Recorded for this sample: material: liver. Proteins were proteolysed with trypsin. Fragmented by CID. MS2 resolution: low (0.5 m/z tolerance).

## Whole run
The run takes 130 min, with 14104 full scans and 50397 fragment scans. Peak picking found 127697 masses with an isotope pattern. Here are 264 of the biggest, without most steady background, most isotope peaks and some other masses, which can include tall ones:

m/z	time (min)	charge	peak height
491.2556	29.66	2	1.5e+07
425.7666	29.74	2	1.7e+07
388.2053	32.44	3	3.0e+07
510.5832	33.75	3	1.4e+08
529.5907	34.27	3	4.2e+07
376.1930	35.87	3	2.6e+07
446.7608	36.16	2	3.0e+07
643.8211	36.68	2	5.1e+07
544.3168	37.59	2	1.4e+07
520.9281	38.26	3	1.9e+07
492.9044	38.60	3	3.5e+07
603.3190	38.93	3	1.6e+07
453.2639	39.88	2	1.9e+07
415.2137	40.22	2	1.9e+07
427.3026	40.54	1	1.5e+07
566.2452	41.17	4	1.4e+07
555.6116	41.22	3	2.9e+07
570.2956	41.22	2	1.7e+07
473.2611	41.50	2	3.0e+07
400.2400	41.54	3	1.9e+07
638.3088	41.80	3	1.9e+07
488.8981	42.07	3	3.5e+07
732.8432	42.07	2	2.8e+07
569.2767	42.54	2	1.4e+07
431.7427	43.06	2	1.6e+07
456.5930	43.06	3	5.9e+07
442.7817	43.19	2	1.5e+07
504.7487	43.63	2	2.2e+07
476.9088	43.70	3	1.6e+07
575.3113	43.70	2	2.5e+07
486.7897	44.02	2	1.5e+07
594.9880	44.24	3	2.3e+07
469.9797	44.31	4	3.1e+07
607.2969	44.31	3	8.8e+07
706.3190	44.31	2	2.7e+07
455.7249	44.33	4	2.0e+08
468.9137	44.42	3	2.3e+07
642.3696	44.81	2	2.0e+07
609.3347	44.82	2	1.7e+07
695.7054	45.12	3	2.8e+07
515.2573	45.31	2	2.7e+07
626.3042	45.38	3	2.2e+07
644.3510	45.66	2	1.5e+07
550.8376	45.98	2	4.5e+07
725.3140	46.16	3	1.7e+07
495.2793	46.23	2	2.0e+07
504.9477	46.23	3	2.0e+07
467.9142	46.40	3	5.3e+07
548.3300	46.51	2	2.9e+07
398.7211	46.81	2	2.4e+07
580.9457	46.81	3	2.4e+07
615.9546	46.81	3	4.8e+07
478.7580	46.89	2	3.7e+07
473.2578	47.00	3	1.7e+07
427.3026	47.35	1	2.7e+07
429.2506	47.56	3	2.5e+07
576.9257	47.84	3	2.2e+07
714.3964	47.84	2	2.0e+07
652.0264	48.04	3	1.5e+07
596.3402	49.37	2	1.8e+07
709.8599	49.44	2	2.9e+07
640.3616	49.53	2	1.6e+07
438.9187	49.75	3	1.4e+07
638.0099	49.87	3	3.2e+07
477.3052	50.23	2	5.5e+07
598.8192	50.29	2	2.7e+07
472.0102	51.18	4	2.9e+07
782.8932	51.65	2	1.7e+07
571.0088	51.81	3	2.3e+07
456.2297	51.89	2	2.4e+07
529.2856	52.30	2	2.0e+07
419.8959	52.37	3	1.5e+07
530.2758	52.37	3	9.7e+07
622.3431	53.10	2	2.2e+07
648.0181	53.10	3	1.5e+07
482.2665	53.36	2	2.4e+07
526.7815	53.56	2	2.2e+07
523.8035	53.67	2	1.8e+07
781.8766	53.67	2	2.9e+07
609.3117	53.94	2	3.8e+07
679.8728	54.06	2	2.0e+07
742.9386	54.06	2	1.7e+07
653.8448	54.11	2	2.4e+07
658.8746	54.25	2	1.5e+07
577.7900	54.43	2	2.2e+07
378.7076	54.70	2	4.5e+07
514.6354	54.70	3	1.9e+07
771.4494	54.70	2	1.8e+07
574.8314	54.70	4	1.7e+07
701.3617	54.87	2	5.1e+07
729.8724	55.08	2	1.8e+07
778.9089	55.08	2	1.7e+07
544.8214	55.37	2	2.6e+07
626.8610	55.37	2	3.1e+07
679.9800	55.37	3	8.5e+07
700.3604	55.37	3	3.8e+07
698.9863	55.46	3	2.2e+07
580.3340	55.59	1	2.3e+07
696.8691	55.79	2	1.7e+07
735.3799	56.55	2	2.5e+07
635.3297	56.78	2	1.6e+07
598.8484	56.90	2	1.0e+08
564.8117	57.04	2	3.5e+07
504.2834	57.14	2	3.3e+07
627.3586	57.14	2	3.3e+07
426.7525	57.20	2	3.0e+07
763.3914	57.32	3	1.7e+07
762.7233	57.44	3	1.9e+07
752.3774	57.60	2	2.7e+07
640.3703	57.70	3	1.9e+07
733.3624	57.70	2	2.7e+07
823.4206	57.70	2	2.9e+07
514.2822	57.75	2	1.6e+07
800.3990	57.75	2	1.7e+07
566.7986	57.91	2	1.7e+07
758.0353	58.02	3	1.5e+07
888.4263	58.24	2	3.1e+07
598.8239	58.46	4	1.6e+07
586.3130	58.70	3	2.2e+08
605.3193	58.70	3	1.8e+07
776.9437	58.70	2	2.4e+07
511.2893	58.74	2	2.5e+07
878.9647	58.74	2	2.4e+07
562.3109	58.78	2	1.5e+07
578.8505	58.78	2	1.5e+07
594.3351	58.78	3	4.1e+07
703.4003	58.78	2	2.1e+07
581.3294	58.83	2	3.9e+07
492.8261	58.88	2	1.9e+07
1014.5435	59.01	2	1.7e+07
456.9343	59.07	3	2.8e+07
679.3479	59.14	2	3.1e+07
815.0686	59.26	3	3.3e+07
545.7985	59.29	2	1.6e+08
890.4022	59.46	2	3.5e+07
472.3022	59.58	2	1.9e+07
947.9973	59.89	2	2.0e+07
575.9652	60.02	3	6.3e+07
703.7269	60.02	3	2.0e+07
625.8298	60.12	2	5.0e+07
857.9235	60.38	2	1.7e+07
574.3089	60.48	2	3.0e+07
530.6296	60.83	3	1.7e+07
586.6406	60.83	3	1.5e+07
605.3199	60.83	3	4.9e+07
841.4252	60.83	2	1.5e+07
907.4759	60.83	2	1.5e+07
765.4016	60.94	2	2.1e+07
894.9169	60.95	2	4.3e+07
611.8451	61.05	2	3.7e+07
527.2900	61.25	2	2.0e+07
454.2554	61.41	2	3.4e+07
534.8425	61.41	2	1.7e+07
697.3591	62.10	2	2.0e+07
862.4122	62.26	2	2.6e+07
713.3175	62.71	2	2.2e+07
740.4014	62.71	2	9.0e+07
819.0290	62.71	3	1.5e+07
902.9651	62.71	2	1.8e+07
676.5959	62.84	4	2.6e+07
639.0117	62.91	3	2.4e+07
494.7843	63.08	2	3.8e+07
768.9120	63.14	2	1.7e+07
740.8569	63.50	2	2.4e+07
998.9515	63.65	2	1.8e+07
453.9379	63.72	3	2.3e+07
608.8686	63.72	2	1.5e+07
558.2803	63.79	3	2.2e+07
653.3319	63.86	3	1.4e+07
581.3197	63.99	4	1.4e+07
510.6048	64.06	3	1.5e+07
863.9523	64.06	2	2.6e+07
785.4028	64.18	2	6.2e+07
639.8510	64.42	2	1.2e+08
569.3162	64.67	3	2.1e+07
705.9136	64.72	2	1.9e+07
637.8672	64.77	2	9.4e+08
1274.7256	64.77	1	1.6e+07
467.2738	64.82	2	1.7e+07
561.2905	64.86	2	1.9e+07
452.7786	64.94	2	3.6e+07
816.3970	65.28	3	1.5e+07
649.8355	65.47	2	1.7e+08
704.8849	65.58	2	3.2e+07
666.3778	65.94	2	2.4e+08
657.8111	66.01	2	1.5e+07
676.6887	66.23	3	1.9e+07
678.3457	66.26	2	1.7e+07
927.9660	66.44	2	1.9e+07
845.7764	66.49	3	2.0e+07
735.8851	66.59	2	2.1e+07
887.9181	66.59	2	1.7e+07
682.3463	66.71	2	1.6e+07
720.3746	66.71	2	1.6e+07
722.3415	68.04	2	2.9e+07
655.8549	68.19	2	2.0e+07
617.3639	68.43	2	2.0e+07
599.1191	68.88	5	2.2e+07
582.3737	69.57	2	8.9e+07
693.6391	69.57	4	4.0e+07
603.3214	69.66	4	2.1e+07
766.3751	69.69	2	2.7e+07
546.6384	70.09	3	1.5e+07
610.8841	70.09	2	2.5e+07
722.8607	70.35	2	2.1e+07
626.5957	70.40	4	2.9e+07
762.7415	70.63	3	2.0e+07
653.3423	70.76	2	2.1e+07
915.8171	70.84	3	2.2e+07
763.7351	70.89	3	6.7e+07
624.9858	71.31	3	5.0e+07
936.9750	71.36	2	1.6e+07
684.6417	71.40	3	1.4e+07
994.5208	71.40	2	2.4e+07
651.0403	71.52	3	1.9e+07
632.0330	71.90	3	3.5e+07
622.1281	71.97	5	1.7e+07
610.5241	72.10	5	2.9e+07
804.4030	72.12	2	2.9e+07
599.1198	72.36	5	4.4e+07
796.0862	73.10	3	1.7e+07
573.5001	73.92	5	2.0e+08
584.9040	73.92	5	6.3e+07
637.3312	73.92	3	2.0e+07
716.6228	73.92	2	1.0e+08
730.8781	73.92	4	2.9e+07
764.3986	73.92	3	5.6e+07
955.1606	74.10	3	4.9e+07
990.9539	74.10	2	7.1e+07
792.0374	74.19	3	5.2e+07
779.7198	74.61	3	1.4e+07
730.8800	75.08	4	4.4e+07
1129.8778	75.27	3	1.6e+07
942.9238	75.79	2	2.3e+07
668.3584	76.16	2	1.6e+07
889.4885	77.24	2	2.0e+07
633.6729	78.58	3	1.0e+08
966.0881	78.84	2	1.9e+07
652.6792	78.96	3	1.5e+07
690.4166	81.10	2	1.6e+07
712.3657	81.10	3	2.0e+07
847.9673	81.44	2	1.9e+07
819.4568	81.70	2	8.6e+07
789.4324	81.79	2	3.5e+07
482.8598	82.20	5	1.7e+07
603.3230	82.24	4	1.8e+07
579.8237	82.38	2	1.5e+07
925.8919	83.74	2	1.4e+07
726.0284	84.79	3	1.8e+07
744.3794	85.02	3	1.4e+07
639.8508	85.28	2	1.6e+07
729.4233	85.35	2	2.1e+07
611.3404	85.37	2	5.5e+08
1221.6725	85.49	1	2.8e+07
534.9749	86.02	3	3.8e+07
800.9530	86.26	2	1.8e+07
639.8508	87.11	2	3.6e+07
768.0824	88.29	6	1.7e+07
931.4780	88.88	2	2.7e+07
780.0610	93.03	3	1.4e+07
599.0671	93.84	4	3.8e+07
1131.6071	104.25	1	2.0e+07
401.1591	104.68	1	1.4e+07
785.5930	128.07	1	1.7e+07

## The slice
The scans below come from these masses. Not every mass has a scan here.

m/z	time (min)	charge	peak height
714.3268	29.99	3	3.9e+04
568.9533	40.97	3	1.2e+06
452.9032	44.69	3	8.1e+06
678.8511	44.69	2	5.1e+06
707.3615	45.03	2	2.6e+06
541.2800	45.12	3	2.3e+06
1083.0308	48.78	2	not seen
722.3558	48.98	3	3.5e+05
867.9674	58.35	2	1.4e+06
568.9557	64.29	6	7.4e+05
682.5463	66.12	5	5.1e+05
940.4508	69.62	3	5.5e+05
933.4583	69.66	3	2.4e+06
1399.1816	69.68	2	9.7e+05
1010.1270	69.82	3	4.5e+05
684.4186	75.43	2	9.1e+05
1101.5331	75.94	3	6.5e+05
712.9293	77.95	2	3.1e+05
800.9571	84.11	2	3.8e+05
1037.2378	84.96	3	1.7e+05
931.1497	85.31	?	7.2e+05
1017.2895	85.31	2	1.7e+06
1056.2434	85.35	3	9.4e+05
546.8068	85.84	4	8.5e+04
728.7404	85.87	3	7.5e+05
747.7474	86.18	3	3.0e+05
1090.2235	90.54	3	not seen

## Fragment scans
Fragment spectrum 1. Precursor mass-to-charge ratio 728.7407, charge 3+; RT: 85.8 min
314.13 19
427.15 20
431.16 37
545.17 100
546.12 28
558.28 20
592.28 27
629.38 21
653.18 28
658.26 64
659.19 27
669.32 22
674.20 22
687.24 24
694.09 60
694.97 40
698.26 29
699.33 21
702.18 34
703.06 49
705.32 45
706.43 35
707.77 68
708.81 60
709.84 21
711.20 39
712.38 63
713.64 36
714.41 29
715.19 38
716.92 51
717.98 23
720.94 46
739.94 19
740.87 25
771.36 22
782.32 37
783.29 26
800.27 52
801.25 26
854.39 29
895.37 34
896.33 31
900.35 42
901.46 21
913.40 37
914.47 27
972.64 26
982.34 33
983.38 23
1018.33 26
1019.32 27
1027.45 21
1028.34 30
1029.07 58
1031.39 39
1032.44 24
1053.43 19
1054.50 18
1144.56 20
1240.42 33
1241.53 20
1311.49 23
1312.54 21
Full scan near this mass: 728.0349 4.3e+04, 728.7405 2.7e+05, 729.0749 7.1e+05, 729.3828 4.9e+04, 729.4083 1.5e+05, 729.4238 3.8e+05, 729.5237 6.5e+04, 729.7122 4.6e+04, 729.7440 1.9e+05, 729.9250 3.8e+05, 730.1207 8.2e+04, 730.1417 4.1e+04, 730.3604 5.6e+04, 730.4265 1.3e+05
Leading candidate: KLDQDTVFALANYILFKGK
Match confidence: fairly confident
Annotated peaks:
m/z 314.13: y3-H2O
m/z 592.28: y5
m/z 705.32: y6
m/z 740.87: b13 2+
m/z 782.32: b7-H2O
m/z 800.27: b7
m/z 801.25: b7 isotope
m/z 982.34: y8
m/z 983.38: y8 isotope
m/z 1018.33: b9
m/z 1019.32: b18 2+ or y18-H2O 2+
m/z 1028.34: y18 2+
m/z 1053.43: y9

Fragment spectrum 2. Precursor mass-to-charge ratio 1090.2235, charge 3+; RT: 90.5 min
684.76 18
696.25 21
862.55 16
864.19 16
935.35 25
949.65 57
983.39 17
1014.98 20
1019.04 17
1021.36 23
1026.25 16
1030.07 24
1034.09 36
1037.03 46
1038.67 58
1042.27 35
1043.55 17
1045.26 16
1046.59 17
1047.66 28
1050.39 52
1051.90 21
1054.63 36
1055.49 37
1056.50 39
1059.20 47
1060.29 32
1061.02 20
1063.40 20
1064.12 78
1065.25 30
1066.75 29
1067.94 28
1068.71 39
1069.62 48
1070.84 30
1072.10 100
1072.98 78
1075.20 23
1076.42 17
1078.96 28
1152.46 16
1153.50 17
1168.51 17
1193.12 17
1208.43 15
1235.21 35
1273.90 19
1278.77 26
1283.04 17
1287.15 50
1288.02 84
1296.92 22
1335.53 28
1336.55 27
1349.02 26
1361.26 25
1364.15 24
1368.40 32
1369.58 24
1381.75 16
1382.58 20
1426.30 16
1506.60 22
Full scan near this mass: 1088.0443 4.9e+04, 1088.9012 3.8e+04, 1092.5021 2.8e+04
Leading candidate: (+57.02)-SIYFQPPSFYVSAQDLPNIENGGVAVLTGK
Match confidence: doubtful
Annotated peaks:
m/z 696.25: b5
m/z 1026.25: y11-H2O
m/z 1056.50: b18 2+
m/z 1168.51: b20-H2O 2+
m/z 1287.15: y25 2+
m/z 1368.40: y14
m/z 1369.58: y14 isotope
m/z 1426.30: b26 2+

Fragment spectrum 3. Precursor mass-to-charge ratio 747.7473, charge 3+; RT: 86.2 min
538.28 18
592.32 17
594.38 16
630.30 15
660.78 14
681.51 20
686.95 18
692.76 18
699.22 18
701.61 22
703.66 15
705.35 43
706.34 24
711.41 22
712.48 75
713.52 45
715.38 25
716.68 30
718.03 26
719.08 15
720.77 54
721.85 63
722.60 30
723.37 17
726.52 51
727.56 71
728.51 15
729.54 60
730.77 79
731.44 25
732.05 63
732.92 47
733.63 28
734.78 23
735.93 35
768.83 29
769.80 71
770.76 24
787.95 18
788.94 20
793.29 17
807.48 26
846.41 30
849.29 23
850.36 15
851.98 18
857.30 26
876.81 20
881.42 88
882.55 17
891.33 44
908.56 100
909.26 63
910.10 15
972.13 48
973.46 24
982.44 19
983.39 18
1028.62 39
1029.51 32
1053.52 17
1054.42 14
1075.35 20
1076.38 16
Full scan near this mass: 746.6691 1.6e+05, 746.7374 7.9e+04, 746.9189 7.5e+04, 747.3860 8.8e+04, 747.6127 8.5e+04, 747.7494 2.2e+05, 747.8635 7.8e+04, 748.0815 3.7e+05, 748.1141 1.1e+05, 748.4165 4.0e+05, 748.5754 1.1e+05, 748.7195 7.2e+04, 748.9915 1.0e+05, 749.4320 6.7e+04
Compared with scan 1, the neutral mass is about 57.02 Da heavier. Recurring here: that scan's y5, y6, y8, y9 and y18 2+. Moved by the same mass: that scan's b7 to 857.30.
Leading candidate: (+57.02)-KLDQDTVFALANYILFKGK
Match confidence: leaning
Alternatives: K(+57.02)LDQDTVFALANYILFKGK, doubtful
Annotated peaks, assuming the first:
m/z 538.28: b9 2+
m/z 592.32: y5
m/z 630.30: b11 2+
m/z 705.35: y6
m/z 706.34: y6 isotope
m/z 768.83: b13 2+
m/z 793.29: y14 2+
m/z 857.30: b7
m/z 972.13: y17 2+
m/z 982.44: y8
m/z 1028.62: y18 2+
m/z 1053.52: y9
m/z 1054.42: y9 isotope

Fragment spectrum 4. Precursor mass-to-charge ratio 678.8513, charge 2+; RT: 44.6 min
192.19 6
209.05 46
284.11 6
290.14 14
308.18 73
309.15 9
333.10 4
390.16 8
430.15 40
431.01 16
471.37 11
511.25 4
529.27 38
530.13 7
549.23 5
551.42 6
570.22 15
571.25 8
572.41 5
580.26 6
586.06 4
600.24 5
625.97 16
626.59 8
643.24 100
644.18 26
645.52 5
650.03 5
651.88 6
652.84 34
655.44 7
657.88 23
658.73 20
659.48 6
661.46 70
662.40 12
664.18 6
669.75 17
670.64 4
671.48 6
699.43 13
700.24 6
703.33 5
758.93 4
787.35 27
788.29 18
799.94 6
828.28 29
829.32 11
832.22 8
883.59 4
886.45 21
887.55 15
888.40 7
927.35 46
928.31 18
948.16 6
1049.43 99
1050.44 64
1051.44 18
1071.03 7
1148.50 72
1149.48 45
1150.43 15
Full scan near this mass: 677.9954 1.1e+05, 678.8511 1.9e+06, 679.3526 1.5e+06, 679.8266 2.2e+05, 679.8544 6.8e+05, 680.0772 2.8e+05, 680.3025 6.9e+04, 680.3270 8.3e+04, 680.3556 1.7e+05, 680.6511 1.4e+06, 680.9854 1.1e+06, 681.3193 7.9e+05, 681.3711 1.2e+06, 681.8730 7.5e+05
Leading candidate: AHVYVEEVPWK
Match confidence: confident
Annotated peaks:
m/z 209.05: b2
m/z 290.14: b3-H2O
m/z 308.18: b3
m/z 333.10: y2
m/z 430.15: y3
m/z 431.01: y3 isotope
m/z 511.25: y4-H2O
m/z 529.27: y4
m/z 530.13: y4 isotope
m/z 570.22: b5
m/z 643.24: y10 2+
m/z 669.75: parent-H2O 2+
m/z 787.35: y6
m/z 828.28: b7
m/z 829.32: b7 isotope
m/z 886.45: y7
m/z 927.35: b8
m/z 928.31: b8 isotope
m/z 1049.43: y8
m/z 1050.44: y8 isotope
m/z 1148.50: y9
m/z 1149.48: y9 isotope

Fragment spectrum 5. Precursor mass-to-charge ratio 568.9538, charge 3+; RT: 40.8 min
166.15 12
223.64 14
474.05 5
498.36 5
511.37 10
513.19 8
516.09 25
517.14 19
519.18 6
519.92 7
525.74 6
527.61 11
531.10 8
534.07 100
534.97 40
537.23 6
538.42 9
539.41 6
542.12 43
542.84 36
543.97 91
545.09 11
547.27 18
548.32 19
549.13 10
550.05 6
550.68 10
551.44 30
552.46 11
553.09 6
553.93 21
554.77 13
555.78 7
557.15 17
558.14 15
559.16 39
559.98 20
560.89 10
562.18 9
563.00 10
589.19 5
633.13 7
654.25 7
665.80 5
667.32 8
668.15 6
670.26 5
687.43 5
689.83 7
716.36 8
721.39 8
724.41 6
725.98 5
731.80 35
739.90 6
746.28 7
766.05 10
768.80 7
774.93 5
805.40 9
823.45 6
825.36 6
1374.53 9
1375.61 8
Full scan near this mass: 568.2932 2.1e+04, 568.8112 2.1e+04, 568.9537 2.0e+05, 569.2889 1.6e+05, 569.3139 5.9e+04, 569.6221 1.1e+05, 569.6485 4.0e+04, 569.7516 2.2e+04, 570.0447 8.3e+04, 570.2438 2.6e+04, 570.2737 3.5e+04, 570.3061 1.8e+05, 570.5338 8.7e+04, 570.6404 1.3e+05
Leading candidate: (+57.02)-RLFYSTFATDDRR
Match confidence: leaning
Annotated peaks:
m/z 166.15: y2 2+
m/z 223.64: y3 2+
m/z 525.74: y9-H2O 2+
m/z 563.00: parent-H2O 3+
m/z 689.83: y11 2+
m/z 716.36: y6-NH3
m/z 724.41: b5
m/z 746.28: y12 2+
m/z 766.05: b12 2+
m/z 825.36: b6
m/z 1374.53: b11
m/z 1375.61: b11 isotope

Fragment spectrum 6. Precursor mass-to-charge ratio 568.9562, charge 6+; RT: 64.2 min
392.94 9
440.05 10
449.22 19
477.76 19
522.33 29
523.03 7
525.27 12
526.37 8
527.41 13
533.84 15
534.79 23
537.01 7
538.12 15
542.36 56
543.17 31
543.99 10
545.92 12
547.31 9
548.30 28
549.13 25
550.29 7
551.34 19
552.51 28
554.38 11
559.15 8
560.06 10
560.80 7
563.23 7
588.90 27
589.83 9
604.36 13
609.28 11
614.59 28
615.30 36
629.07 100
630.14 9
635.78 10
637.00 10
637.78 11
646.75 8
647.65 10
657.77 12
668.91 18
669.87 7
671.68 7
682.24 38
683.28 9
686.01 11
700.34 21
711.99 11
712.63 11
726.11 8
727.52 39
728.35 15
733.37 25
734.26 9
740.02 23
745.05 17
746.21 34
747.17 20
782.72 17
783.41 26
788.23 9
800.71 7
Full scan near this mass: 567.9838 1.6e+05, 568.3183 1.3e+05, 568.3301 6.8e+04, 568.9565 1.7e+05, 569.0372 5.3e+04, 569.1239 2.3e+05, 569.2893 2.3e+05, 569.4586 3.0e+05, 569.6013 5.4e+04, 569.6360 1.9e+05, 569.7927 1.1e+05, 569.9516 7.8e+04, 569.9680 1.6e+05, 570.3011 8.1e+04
Leading candidate: unknown

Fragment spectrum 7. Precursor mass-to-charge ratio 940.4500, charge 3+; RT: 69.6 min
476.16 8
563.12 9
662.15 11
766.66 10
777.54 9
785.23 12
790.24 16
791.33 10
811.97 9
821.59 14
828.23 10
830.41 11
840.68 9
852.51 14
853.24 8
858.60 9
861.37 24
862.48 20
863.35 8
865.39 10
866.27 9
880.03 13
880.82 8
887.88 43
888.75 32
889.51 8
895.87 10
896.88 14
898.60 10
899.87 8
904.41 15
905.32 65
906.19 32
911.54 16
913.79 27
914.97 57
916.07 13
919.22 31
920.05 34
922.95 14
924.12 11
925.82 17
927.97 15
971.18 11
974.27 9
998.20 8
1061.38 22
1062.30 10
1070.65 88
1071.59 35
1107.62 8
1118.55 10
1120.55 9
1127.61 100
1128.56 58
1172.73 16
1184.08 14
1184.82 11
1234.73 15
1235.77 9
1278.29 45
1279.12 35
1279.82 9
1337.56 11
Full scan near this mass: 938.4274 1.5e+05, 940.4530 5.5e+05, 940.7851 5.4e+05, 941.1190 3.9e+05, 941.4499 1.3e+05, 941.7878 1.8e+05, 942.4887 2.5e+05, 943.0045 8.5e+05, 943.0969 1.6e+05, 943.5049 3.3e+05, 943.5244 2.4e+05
Leading candidate: TYSTINPTDGSVIC(+57.02)QVSLAQVSDVDK with a sodium ion in place of a proton (+21.982 Da) (unlocalised)
Match confidence: fairly confident
Annotated peaks:
m/z 476.16: y4
m/z 563.12: y5
m/z 662.15: y6
m/z 790.24: y7
m/z 791.33: y7 isotope
m/z 830.41: b15 2+
m/z 861.37: y8
m/z 880.03: b16 2+
m/z 974.27: y9
m/z 998.20: b9-NH3
m/z 1061.38: y10
m/z 1062.30: y10 isotope
m/z 1070.65: y20 2+
m/z 1127.61: y21 2+
m/z 1172.73: b22 2+
m/z 1184.08: y22 2+
m/z 1234.73: y23 2+
m/z 1278.29: y24 2+
m/z 1279.82: b24 2+

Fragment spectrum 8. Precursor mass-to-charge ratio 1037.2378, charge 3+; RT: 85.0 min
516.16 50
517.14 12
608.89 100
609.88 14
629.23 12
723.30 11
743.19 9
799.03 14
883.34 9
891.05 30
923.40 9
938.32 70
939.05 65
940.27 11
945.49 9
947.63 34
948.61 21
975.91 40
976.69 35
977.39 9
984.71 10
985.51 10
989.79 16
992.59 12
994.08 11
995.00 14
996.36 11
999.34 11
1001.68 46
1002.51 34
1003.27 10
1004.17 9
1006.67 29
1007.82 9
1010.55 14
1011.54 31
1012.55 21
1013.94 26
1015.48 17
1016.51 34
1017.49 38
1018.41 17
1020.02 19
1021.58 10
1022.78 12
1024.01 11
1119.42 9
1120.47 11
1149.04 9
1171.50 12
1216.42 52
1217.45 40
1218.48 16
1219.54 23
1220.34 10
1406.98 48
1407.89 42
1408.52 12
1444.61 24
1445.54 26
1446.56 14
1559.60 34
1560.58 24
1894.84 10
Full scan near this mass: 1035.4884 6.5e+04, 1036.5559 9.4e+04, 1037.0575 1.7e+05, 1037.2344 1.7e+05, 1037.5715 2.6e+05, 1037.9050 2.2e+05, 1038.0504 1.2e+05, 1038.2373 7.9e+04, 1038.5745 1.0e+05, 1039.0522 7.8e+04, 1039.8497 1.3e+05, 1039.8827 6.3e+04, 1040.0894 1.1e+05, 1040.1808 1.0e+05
Leading candidate: AILPFDLQIIDEKGNILPPNTEGYIGIR
Match confidence: tentative
Annotated peaks:
m/z 608.89: y11 2+
m/z 891.05: b16 2+
m/z 938.32: y25 3+
m/z 947.63: b17 2+
m/z 975.91: y26 3+
m/z 984.71: y18-H2O 2+
m/z 996.36: b18 2+
m/z 1011.54: b9
m/z 1012.55: b9 isotope
m/z 1013.94: y27 3+
m/z 1119.42: y10
m/z 1216.42: y11 or b22 2+
m/z 1406.98: y25 2+

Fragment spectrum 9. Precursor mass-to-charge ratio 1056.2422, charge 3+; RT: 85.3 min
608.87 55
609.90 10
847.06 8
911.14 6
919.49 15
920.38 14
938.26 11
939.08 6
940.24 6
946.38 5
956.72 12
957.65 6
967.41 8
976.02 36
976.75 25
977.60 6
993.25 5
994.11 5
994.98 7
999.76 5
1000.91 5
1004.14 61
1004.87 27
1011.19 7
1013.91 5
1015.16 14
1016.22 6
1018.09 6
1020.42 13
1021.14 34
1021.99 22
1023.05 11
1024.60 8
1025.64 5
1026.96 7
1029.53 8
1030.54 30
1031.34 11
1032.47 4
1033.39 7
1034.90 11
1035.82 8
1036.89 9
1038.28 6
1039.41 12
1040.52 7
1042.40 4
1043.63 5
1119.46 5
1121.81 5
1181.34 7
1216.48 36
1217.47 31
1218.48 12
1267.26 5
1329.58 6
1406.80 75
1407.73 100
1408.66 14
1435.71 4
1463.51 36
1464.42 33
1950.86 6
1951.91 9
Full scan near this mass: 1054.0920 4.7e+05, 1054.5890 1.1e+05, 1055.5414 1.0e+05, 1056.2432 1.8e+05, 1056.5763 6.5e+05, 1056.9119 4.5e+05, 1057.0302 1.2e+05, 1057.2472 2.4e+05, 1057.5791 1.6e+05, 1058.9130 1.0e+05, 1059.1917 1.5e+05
Leading candidate: unknown

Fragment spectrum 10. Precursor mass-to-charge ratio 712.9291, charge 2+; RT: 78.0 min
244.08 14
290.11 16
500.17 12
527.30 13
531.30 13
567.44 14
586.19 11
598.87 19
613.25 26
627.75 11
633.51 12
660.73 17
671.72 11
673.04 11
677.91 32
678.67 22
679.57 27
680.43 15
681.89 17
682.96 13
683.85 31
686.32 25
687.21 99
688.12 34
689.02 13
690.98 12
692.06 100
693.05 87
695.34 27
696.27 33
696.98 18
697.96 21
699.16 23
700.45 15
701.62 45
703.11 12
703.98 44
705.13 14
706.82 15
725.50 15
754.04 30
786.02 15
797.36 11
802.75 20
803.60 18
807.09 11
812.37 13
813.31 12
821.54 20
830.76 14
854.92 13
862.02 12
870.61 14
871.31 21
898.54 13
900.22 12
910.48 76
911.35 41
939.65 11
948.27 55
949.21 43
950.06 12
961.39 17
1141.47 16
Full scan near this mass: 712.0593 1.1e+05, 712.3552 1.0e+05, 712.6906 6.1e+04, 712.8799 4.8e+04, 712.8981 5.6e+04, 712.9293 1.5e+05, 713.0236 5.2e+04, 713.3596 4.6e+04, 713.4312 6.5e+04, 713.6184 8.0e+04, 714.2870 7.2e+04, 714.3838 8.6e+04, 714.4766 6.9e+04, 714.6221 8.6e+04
Leading candidate: (+57.02)-ILTDIVWPVIAK
Match confidence: tentative
Annotated peaks:
m/z 500.17: b4
m/z 527.30: y5
m/z 613.25: b5
m/z 703.98: parent-H2O 2+
m/z 812.37: y7
m/z 898.54: b7
m/z 1141.47: y10

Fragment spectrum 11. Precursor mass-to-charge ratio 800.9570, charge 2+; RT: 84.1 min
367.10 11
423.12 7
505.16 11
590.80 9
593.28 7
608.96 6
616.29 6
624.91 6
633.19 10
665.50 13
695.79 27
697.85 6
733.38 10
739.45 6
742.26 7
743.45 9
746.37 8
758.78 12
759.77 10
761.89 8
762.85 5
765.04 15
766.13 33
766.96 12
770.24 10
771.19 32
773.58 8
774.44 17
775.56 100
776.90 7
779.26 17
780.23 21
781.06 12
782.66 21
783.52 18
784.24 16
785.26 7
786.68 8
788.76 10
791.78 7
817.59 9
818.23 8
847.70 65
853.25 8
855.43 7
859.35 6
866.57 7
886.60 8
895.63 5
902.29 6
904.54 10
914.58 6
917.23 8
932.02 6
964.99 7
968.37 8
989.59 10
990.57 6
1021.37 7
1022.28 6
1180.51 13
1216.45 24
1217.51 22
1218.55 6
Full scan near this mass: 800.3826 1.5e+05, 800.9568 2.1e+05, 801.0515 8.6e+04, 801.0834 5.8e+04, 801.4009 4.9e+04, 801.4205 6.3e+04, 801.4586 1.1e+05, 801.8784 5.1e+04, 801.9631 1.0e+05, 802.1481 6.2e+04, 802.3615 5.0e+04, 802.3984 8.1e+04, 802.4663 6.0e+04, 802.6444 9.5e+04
Leading candidate: (+57.02)-LTLPFLLLQGSADR
Match confidence: tentative
Annotated peaks:
m/z 367.10: b3-H2O
m/z 505.16: y5
m/z 608.96: y11 2+
m/z 616.29: y6-NH3
m/z 633.19: y6
m/z 665.50: y12 2+
m/z 742.26: b6
m/z 746.37: y7
m/z 855.43: b7
m/z 859.35: y8
m/z 1216.45: y11
m/z 1217.51: y11 isotope

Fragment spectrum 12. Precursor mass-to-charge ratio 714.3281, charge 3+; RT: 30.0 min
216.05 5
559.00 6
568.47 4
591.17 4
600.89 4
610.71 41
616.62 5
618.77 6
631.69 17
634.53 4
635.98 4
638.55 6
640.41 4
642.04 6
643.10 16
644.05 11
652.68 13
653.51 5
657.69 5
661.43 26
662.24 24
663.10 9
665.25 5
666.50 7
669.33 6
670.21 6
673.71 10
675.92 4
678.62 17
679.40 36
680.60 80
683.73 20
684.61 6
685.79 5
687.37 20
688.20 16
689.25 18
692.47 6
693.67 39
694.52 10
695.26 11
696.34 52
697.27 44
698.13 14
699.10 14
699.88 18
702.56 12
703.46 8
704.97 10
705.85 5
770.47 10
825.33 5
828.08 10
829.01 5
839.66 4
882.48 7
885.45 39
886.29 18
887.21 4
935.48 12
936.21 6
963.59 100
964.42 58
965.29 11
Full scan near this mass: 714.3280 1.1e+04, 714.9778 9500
Leading candidate: no peptide assigned

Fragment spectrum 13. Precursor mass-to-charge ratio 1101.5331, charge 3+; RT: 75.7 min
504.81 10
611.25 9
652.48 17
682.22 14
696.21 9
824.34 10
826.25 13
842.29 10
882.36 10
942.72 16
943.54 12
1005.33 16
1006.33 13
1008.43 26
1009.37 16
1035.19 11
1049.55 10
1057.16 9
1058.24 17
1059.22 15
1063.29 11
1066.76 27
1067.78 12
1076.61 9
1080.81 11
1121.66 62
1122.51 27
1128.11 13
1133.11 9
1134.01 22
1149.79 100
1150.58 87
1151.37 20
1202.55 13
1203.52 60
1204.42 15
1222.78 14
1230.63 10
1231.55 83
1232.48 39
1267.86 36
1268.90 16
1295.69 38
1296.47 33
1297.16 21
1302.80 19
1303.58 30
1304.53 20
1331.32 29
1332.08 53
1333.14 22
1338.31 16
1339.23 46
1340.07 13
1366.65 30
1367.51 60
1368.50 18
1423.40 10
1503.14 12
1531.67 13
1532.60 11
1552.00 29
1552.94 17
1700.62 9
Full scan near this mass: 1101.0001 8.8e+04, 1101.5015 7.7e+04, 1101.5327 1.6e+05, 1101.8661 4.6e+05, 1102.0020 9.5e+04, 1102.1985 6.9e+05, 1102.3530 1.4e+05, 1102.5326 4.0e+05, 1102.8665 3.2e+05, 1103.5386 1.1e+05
Leading candidate: not identified

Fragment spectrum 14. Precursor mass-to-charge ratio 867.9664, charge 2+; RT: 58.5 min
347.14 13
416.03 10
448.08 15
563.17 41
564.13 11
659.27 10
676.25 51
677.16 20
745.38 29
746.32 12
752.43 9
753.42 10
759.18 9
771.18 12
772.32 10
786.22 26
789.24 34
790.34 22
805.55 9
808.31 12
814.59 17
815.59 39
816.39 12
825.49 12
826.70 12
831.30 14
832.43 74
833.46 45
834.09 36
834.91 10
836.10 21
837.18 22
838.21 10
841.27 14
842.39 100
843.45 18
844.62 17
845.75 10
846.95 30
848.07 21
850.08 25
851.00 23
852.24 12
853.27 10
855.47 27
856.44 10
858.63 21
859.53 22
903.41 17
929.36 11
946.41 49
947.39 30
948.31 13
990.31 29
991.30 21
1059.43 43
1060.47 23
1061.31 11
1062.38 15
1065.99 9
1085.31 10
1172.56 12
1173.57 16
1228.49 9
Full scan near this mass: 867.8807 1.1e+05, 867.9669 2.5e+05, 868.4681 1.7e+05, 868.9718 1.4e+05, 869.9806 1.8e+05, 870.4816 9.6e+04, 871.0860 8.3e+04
Leading candidate: (+57.02)-TQEFILNSPTVTSIK
Match confidence: tentative
Alternatives: TQE(+57.02)FILNSPTVTSIK, doubtful
Annotated peaks, assuming the first:
m/z 347.14: y3
m/z 416.03: b3
m/z 448.08: y4
m/z 563.17: b4
m/z 564.13: b4 isotope
m/z 659.27: b5-NH3
m/z 676.25: b5
m/z 677.16: b5 isotope
m/z 745.38: y7
m/z 746.32: y7 isotope
m/z 789.24: b6
m/z 790.34: b6 isotope
m/z 832.43: y8
m/z 833.46: y8 isotope
m/z 903.41: b7
m/z 929.36: y9-NH3
m/z 946.41: y9
m/z 947.39: y9 isotope
m/z 990.31: b8
m/z 991.30: b8 isotope
m/z 1059.43: y10
m/z 1060.47: y10 isotope
m/z 1172.56: y11

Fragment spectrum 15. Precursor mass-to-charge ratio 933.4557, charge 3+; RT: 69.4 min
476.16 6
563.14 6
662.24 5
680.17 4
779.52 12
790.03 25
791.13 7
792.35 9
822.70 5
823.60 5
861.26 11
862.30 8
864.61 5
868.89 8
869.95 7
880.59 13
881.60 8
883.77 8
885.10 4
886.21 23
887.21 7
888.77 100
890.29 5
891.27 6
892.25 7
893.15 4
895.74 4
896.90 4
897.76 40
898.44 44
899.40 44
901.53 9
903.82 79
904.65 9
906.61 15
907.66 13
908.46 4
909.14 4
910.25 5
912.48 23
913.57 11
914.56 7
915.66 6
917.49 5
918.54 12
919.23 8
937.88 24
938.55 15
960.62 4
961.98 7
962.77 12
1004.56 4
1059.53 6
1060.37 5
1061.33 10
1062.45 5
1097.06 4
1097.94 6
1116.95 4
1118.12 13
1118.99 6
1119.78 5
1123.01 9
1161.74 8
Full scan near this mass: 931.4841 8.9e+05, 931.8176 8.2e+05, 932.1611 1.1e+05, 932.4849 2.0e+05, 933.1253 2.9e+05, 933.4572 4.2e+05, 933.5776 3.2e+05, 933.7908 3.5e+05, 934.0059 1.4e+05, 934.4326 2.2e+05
Leading candidate: TYSTINPTDGSVIC(+57.02)QVSLAQVSDVDK via the M+1 peak
Match confidence: leaning
Annotated peaks:
m/z 476.16: y4
m/z 563.14: y5
m/z 680.17: b6
m/z 790.03: y7
m/z 791.13: y7 isotope
m/z 861.26: y8
m/z 868.89: b16 2+
m/z 912.48: b17 2+
m/z 1061.33: y10
m/z 1062.45: y10 isotope
m/z 1118.12: b21 2+

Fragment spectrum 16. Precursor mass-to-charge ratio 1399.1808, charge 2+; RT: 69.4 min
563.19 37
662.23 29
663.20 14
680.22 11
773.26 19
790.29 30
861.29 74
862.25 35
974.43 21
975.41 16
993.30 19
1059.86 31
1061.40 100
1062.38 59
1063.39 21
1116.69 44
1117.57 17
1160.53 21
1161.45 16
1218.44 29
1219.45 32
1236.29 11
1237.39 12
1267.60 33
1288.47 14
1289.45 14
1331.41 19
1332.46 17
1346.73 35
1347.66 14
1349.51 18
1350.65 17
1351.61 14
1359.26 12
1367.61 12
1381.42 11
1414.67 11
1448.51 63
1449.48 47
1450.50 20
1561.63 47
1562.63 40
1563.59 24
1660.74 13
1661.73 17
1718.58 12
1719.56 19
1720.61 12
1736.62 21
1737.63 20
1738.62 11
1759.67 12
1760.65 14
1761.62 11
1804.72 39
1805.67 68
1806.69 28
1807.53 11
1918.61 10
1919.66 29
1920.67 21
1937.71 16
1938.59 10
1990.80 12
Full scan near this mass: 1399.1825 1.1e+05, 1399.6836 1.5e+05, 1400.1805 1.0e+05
Relative to scan 7, this peptide measures about 21.98 Da lighter. The peaks in common include that scan's y5, y6, y7, y8, y9 and y10. Shifted by that mass, divided by the ion's charge: that scan's y20 2+ to 1059.86, y21 2+ to 1116.69, y24 2+ to 1267.60.
Leading candidate: TYSTINPTDGSVIC(+57.02)QVSLAQVSDVDK
Match confidence: confident
Annotated peaks:
m/z 563.19: y5
m/z 662.23: y6
m/z 680.22: b6
m/z 773.26: y7-NH3
m/z 790.29: y7
m/z 861.29: y8
m/z 862.25: y8 isotope
m/z 974.43: y9
m/z 993.30: b9
m/z 1059.86: y20 2+
m/z 1061.40: y10
m/z 1062.38: y10 isotope
m/z 1116.69: y21 2+
m/z 1160.53: y11
m/z 1161.45: y11 isotope
m/z 1218.44: b12-H2O
m/z 1219.45: b12-NH3
m/z 1236.29: b12
m/z 1267.60: y24 2+
m/z 1288.47: y12
m/z 1289.45: y12 isotope
m/z 1331.41: b13-H2O
m/z 1349.51: b13
m/z 1350.65: b13 isotope
m/z 1448.51: y13
m/z 1449.48: y13 isotope
m/z 1561.63: y14
m/z 1562.63: y14 isotope
m/z 1660.74: y15
m/z 1661.73: y15 isotope
m/z 1718.58: b16-H2O
m/z 1719.56: b16-NH3
m/z 1720.61: b16-NH3 isotope
m/z 1736.62: b16
m/z 1737.63: b16 isotope
m/z 1804.72: y17
m/z 1805.67: b17-H2O
m/z 1919.66: y18
m/z 1920.67: y18 isotope
m/z 1990.80: b19-NH3

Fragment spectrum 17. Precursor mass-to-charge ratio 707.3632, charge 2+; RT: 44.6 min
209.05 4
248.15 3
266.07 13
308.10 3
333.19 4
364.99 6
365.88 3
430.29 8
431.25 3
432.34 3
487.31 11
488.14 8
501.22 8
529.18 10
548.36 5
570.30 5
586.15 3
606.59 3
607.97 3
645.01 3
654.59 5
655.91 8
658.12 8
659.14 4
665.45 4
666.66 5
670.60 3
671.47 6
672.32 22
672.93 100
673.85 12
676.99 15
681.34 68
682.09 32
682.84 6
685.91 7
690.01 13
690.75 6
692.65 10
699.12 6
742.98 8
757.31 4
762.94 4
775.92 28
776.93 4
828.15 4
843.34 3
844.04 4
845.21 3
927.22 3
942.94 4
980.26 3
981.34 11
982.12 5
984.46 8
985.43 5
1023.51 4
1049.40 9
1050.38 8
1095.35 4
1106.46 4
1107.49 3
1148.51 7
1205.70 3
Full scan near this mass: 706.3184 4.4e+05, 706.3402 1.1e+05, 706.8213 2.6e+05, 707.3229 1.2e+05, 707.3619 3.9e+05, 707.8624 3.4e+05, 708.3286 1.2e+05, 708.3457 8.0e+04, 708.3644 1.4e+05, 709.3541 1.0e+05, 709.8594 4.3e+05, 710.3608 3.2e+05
Leading candidate: AH(+57.02)VYVEEVPWK
Match confidence: doubtful
Alternatives: AHVYVEE(+57.02)VPWK, doubtful; AHVYVE(+57.02)EVPWK, doubtful; (+57.02)-AHVYVEEVPWK, doubtful
Annotated peaks, assuming the first:
m/z 248.15: b2-H2O
m/z 266.07: b2
m/z 333.19: y2
m/z 364.99: b3
m/z 430.29: y3
m/z 431.25: y3 isotope
m/z 529.18: y4
m/z 658.12: y5
m/z 659.14: y5 isotope
m/z 672.32: y10 2+
m/z 984.46: b8
m/z 985.43: b8 isotope
m/z 1049.40: y8
m/z 1148.51: y9

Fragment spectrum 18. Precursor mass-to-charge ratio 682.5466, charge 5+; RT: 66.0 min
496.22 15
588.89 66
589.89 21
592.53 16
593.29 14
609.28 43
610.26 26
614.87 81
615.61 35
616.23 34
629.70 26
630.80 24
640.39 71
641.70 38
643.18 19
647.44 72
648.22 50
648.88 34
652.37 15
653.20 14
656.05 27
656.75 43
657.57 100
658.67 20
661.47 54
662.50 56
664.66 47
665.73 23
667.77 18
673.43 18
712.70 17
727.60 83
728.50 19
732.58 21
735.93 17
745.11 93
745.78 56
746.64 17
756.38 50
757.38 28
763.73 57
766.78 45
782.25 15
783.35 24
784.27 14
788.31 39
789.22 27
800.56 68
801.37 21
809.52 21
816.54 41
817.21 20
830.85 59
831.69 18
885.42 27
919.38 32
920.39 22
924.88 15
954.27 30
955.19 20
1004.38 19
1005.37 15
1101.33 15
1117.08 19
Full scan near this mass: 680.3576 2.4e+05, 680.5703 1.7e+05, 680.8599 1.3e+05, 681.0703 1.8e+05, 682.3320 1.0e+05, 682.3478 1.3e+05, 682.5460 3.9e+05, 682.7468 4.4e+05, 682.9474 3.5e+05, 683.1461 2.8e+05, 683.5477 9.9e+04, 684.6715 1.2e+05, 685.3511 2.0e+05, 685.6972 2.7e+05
Leading candidate: (+57.02)-C(+57.02)QHSVLGDFKPYKPGQAYVPC(+57.02)YFIHVLK
Match confidence: doubtful
Alternatives: C(+57.02)QH(+57.02)SVLGDFKPYKPGQAYVPC(+57.02)YFIHVLK, doubtful
Annotated peaks, assuming the first:
m/z 496.22: y4
m/z 609.28: y5
m/z 727.60: y18 3+
m/z 756.38: y6
m/z 757.38: y6 isotope
m/z 782.25: b6
m/z 809.52: b13 2+
m/z 919.38: y7
m/z 920.39: y7 isotope
m/z 954.27: b8
m/z 955.19: b8 isotope
m/z 1101.33: b9
m/z 1117.08: b19 2+

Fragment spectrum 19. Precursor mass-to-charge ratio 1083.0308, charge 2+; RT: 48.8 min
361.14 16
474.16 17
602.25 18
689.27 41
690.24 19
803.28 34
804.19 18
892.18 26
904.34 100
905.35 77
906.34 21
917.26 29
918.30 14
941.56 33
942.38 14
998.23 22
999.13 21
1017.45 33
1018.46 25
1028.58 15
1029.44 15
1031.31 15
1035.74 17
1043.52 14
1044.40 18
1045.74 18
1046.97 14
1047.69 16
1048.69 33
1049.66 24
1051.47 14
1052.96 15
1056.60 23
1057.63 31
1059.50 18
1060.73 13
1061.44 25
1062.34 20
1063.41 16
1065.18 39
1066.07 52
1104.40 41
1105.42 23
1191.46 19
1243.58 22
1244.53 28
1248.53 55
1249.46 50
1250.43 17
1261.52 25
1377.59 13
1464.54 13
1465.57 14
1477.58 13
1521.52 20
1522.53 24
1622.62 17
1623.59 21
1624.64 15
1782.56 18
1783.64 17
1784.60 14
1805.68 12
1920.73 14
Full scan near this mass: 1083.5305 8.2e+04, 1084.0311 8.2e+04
Leading candidate: VALVC(+57.02)TGSEGSSITNSQLDAR
Match confidence: confident
Annotated peaks:
m/z 361.14: y3
m/z 474.16: y4
m/z 602.25: y5
m/z 689.27: y6
m/z 690.24: y6 isotope
m/z 803.28: y7
m/z 804.19: y7 isotope
m/z 904.34: y8
m/z 917.26: b9
m/z 918.30: b9 isotope
m/z 941.56: y18 2+
m/z 1017.45: y9
m/z 1018.46: y9 isotope
m/z 1061.44: b11
m/z 1062.34: b11 isotope
m/z 1104.40: y10
m/z 1105.42: y10 isotope
m/z 1191.46: y11
m/z 1243.58: b13-H2O
m/z 1248.53: y12
m/z 1249.46: y12 isotope
m/z 1261.52: b13
m/z 1377.59: y13
m/z 1464.54: y14
m/z 1465.57: y14 isotope
m/z 1521.52: y15
m/z 1622.62: y16

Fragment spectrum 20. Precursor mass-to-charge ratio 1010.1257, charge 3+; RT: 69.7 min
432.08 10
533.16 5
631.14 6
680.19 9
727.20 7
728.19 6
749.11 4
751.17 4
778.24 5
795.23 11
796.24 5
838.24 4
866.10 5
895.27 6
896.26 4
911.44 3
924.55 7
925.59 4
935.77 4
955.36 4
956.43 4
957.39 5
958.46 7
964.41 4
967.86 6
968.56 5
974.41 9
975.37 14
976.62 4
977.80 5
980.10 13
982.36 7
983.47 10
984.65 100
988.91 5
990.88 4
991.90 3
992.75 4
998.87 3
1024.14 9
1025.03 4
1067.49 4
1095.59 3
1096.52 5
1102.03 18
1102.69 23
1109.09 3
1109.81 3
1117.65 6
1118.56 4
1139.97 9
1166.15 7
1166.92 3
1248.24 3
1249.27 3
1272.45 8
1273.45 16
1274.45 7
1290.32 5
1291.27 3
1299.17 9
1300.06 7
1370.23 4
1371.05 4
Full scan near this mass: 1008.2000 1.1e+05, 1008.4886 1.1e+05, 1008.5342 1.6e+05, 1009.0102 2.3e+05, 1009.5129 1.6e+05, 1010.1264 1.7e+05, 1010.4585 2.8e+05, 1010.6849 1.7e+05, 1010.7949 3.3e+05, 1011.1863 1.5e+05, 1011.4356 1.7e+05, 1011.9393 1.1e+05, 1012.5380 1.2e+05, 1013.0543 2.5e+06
Leading candidate: (+57.02)-GQNNPQVC(+57.02)PYNLYAEQLSGSAFTC(+57.02)PR
Match confidence: doubtful
Annotated peaks:
m/z 432.08: y3
m/z 533.16: y4
m/z 680.19: y5
m/z 751.17: y6
m/z 778.24: b7-NH3
m/z 795.23: b7
m/z 796.24: b7 isotope
m/z 838.24: y7
m/z 895.27: y8
m/z 896.26: y8 isotope
m/z 955.36: b8
m/z 964.41: y9-H2O
m/z 980.10: y17-H2O 2+
m/z 982.36: y9
m/z 988.91: y17 2+
m/z 1024.14: b17 2+
m/z 1067.49: b18 2+
m/z 1139.97: b20 2+
m/z 1299.17: b23 2+

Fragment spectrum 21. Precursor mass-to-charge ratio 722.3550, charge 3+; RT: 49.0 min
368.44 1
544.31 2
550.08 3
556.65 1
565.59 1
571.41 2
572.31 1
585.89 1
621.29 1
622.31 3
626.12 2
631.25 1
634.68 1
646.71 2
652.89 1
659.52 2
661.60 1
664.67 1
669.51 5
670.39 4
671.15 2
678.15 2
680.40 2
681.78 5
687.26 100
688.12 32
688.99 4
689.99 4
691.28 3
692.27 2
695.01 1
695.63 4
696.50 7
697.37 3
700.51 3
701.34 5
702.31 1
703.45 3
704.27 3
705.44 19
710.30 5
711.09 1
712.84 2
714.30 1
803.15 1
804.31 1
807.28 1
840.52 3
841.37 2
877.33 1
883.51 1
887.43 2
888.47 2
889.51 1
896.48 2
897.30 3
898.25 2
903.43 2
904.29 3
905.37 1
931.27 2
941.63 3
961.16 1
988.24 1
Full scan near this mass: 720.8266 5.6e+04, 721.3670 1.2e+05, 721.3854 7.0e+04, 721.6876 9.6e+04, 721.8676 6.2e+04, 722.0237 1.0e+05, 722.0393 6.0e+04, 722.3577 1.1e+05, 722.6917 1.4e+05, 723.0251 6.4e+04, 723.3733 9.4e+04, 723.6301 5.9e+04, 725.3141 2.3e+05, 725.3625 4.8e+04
Leading candidate: VALVC(+57.02)TGSEGSSITNSQLDAR
Match confidence: fairly confident
Annotated peaks:
m/z 681.78: b14 2+
m/z 701.34: b7
m/z 702.31: b7 isotope
m/z 904.29: y8
m/z 905.37: y8 isotope

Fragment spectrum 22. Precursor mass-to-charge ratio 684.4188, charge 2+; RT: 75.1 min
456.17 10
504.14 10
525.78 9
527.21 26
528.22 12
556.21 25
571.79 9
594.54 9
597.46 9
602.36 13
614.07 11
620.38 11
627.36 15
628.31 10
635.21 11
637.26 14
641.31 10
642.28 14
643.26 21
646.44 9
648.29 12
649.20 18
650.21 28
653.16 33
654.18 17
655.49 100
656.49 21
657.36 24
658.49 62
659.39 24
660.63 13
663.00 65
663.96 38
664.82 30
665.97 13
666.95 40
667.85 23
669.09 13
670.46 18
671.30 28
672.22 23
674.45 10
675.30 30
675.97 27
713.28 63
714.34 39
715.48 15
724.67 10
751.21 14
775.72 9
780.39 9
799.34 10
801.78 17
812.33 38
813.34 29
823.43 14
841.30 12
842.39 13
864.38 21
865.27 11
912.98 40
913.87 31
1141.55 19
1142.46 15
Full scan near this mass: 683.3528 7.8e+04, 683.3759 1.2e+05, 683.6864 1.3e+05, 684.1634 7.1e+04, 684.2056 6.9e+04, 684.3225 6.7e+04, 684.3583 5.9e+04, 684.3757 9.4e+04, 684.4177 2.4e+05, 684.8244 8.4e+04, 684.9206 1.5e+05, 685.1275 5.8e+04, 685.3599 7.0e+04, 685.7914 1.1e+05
Leading candidate: ILTDIVWPVIAK
Match confidence: fairly confident
Annotated peaks:
m/z 527.21: y5
m/z 556.21: b5
m/z 637.26: b6-H2O
m/z 675.30: parent-H2O 2+
m/z 713.28: y6
m/z 812.33: y7
m/z 823.43: b7-H2O
m/z 841.30: b7
m/z 1141.55: y10
m/z 1142.46: y10 isotope

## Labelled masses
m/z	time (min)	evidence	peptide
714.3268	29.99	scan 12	unlabelled
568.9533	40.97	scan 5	(+57.02)-RLFYSTFATDDRR (uncertain)
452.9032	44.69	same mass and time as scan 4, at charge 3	AHVYVEEVPWK
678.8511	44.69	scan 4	AHVYVEEVPWK
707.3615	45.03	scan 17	AH(+57.02)VYVEEVPWK (only a guess)
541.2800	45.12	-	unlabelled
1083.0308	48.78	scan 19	VALVC(+57.02)TGSEGSSITNSQLDAR
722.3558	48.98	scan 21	VALVC(+57.02)TGSEGSSITNSQLDAR
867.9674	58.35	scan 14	(+57.02)-TQEFILNSPTVTSIK (uncertain)
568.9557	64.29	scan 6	unlabelled
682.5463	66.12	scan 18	(+57.02)-C(+57.02)QHSVLGDFKPYKPGQAYVPC(+57.02)YFIHVLK (only a guess)
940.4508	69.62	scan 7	TYSTINPTDGSVIC(+57.02)QVSLAQVSDVDK with a sodium ion in place of a proton (+21.982 Da); the site is not settled
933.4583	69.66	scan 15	TYSTINPTDGSVIC(+57.02)QVSLAQVSDVDK via the M+1 peak (uncertain)
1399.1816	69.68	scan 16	TYSTINPTDGSVIC(+57.02)QVSLAQVSDVDK
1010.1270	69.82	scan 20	(+57.02)-GQNNPQVC(+57.02)PYNLYAEQLSGSAFTC(+57.02)PR (only a guess)
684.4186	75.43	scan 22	ILTDIVWPVIAK
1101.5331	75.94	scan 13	unlabelled
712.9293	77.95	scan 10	(+57.02)-ILTDIVWPVIAK (only a guess)
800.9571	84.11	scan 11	(+57.02)-LTLPFLLLQGSADR (only a guess)
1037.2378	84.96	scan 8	AILPFDLQIIDEKGNILPPNTEGYIGIR (uncertain)
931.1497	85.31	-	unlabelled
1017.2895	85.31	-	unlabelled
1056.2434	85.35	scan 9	unlabelled
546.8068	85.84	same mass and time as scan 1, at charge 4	KLDQDTVFALANYILFKGK
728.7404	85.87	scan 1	KLDQDTVFALANYILFKGK
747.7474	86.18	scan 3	(+57.02)-KLDQDTVFALANYILFKGK (site uncertain)
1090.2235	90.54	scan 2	(+57.02)-SIYFQPPSFYVSAQDLPNIENGGVAVLTGK (only a guess)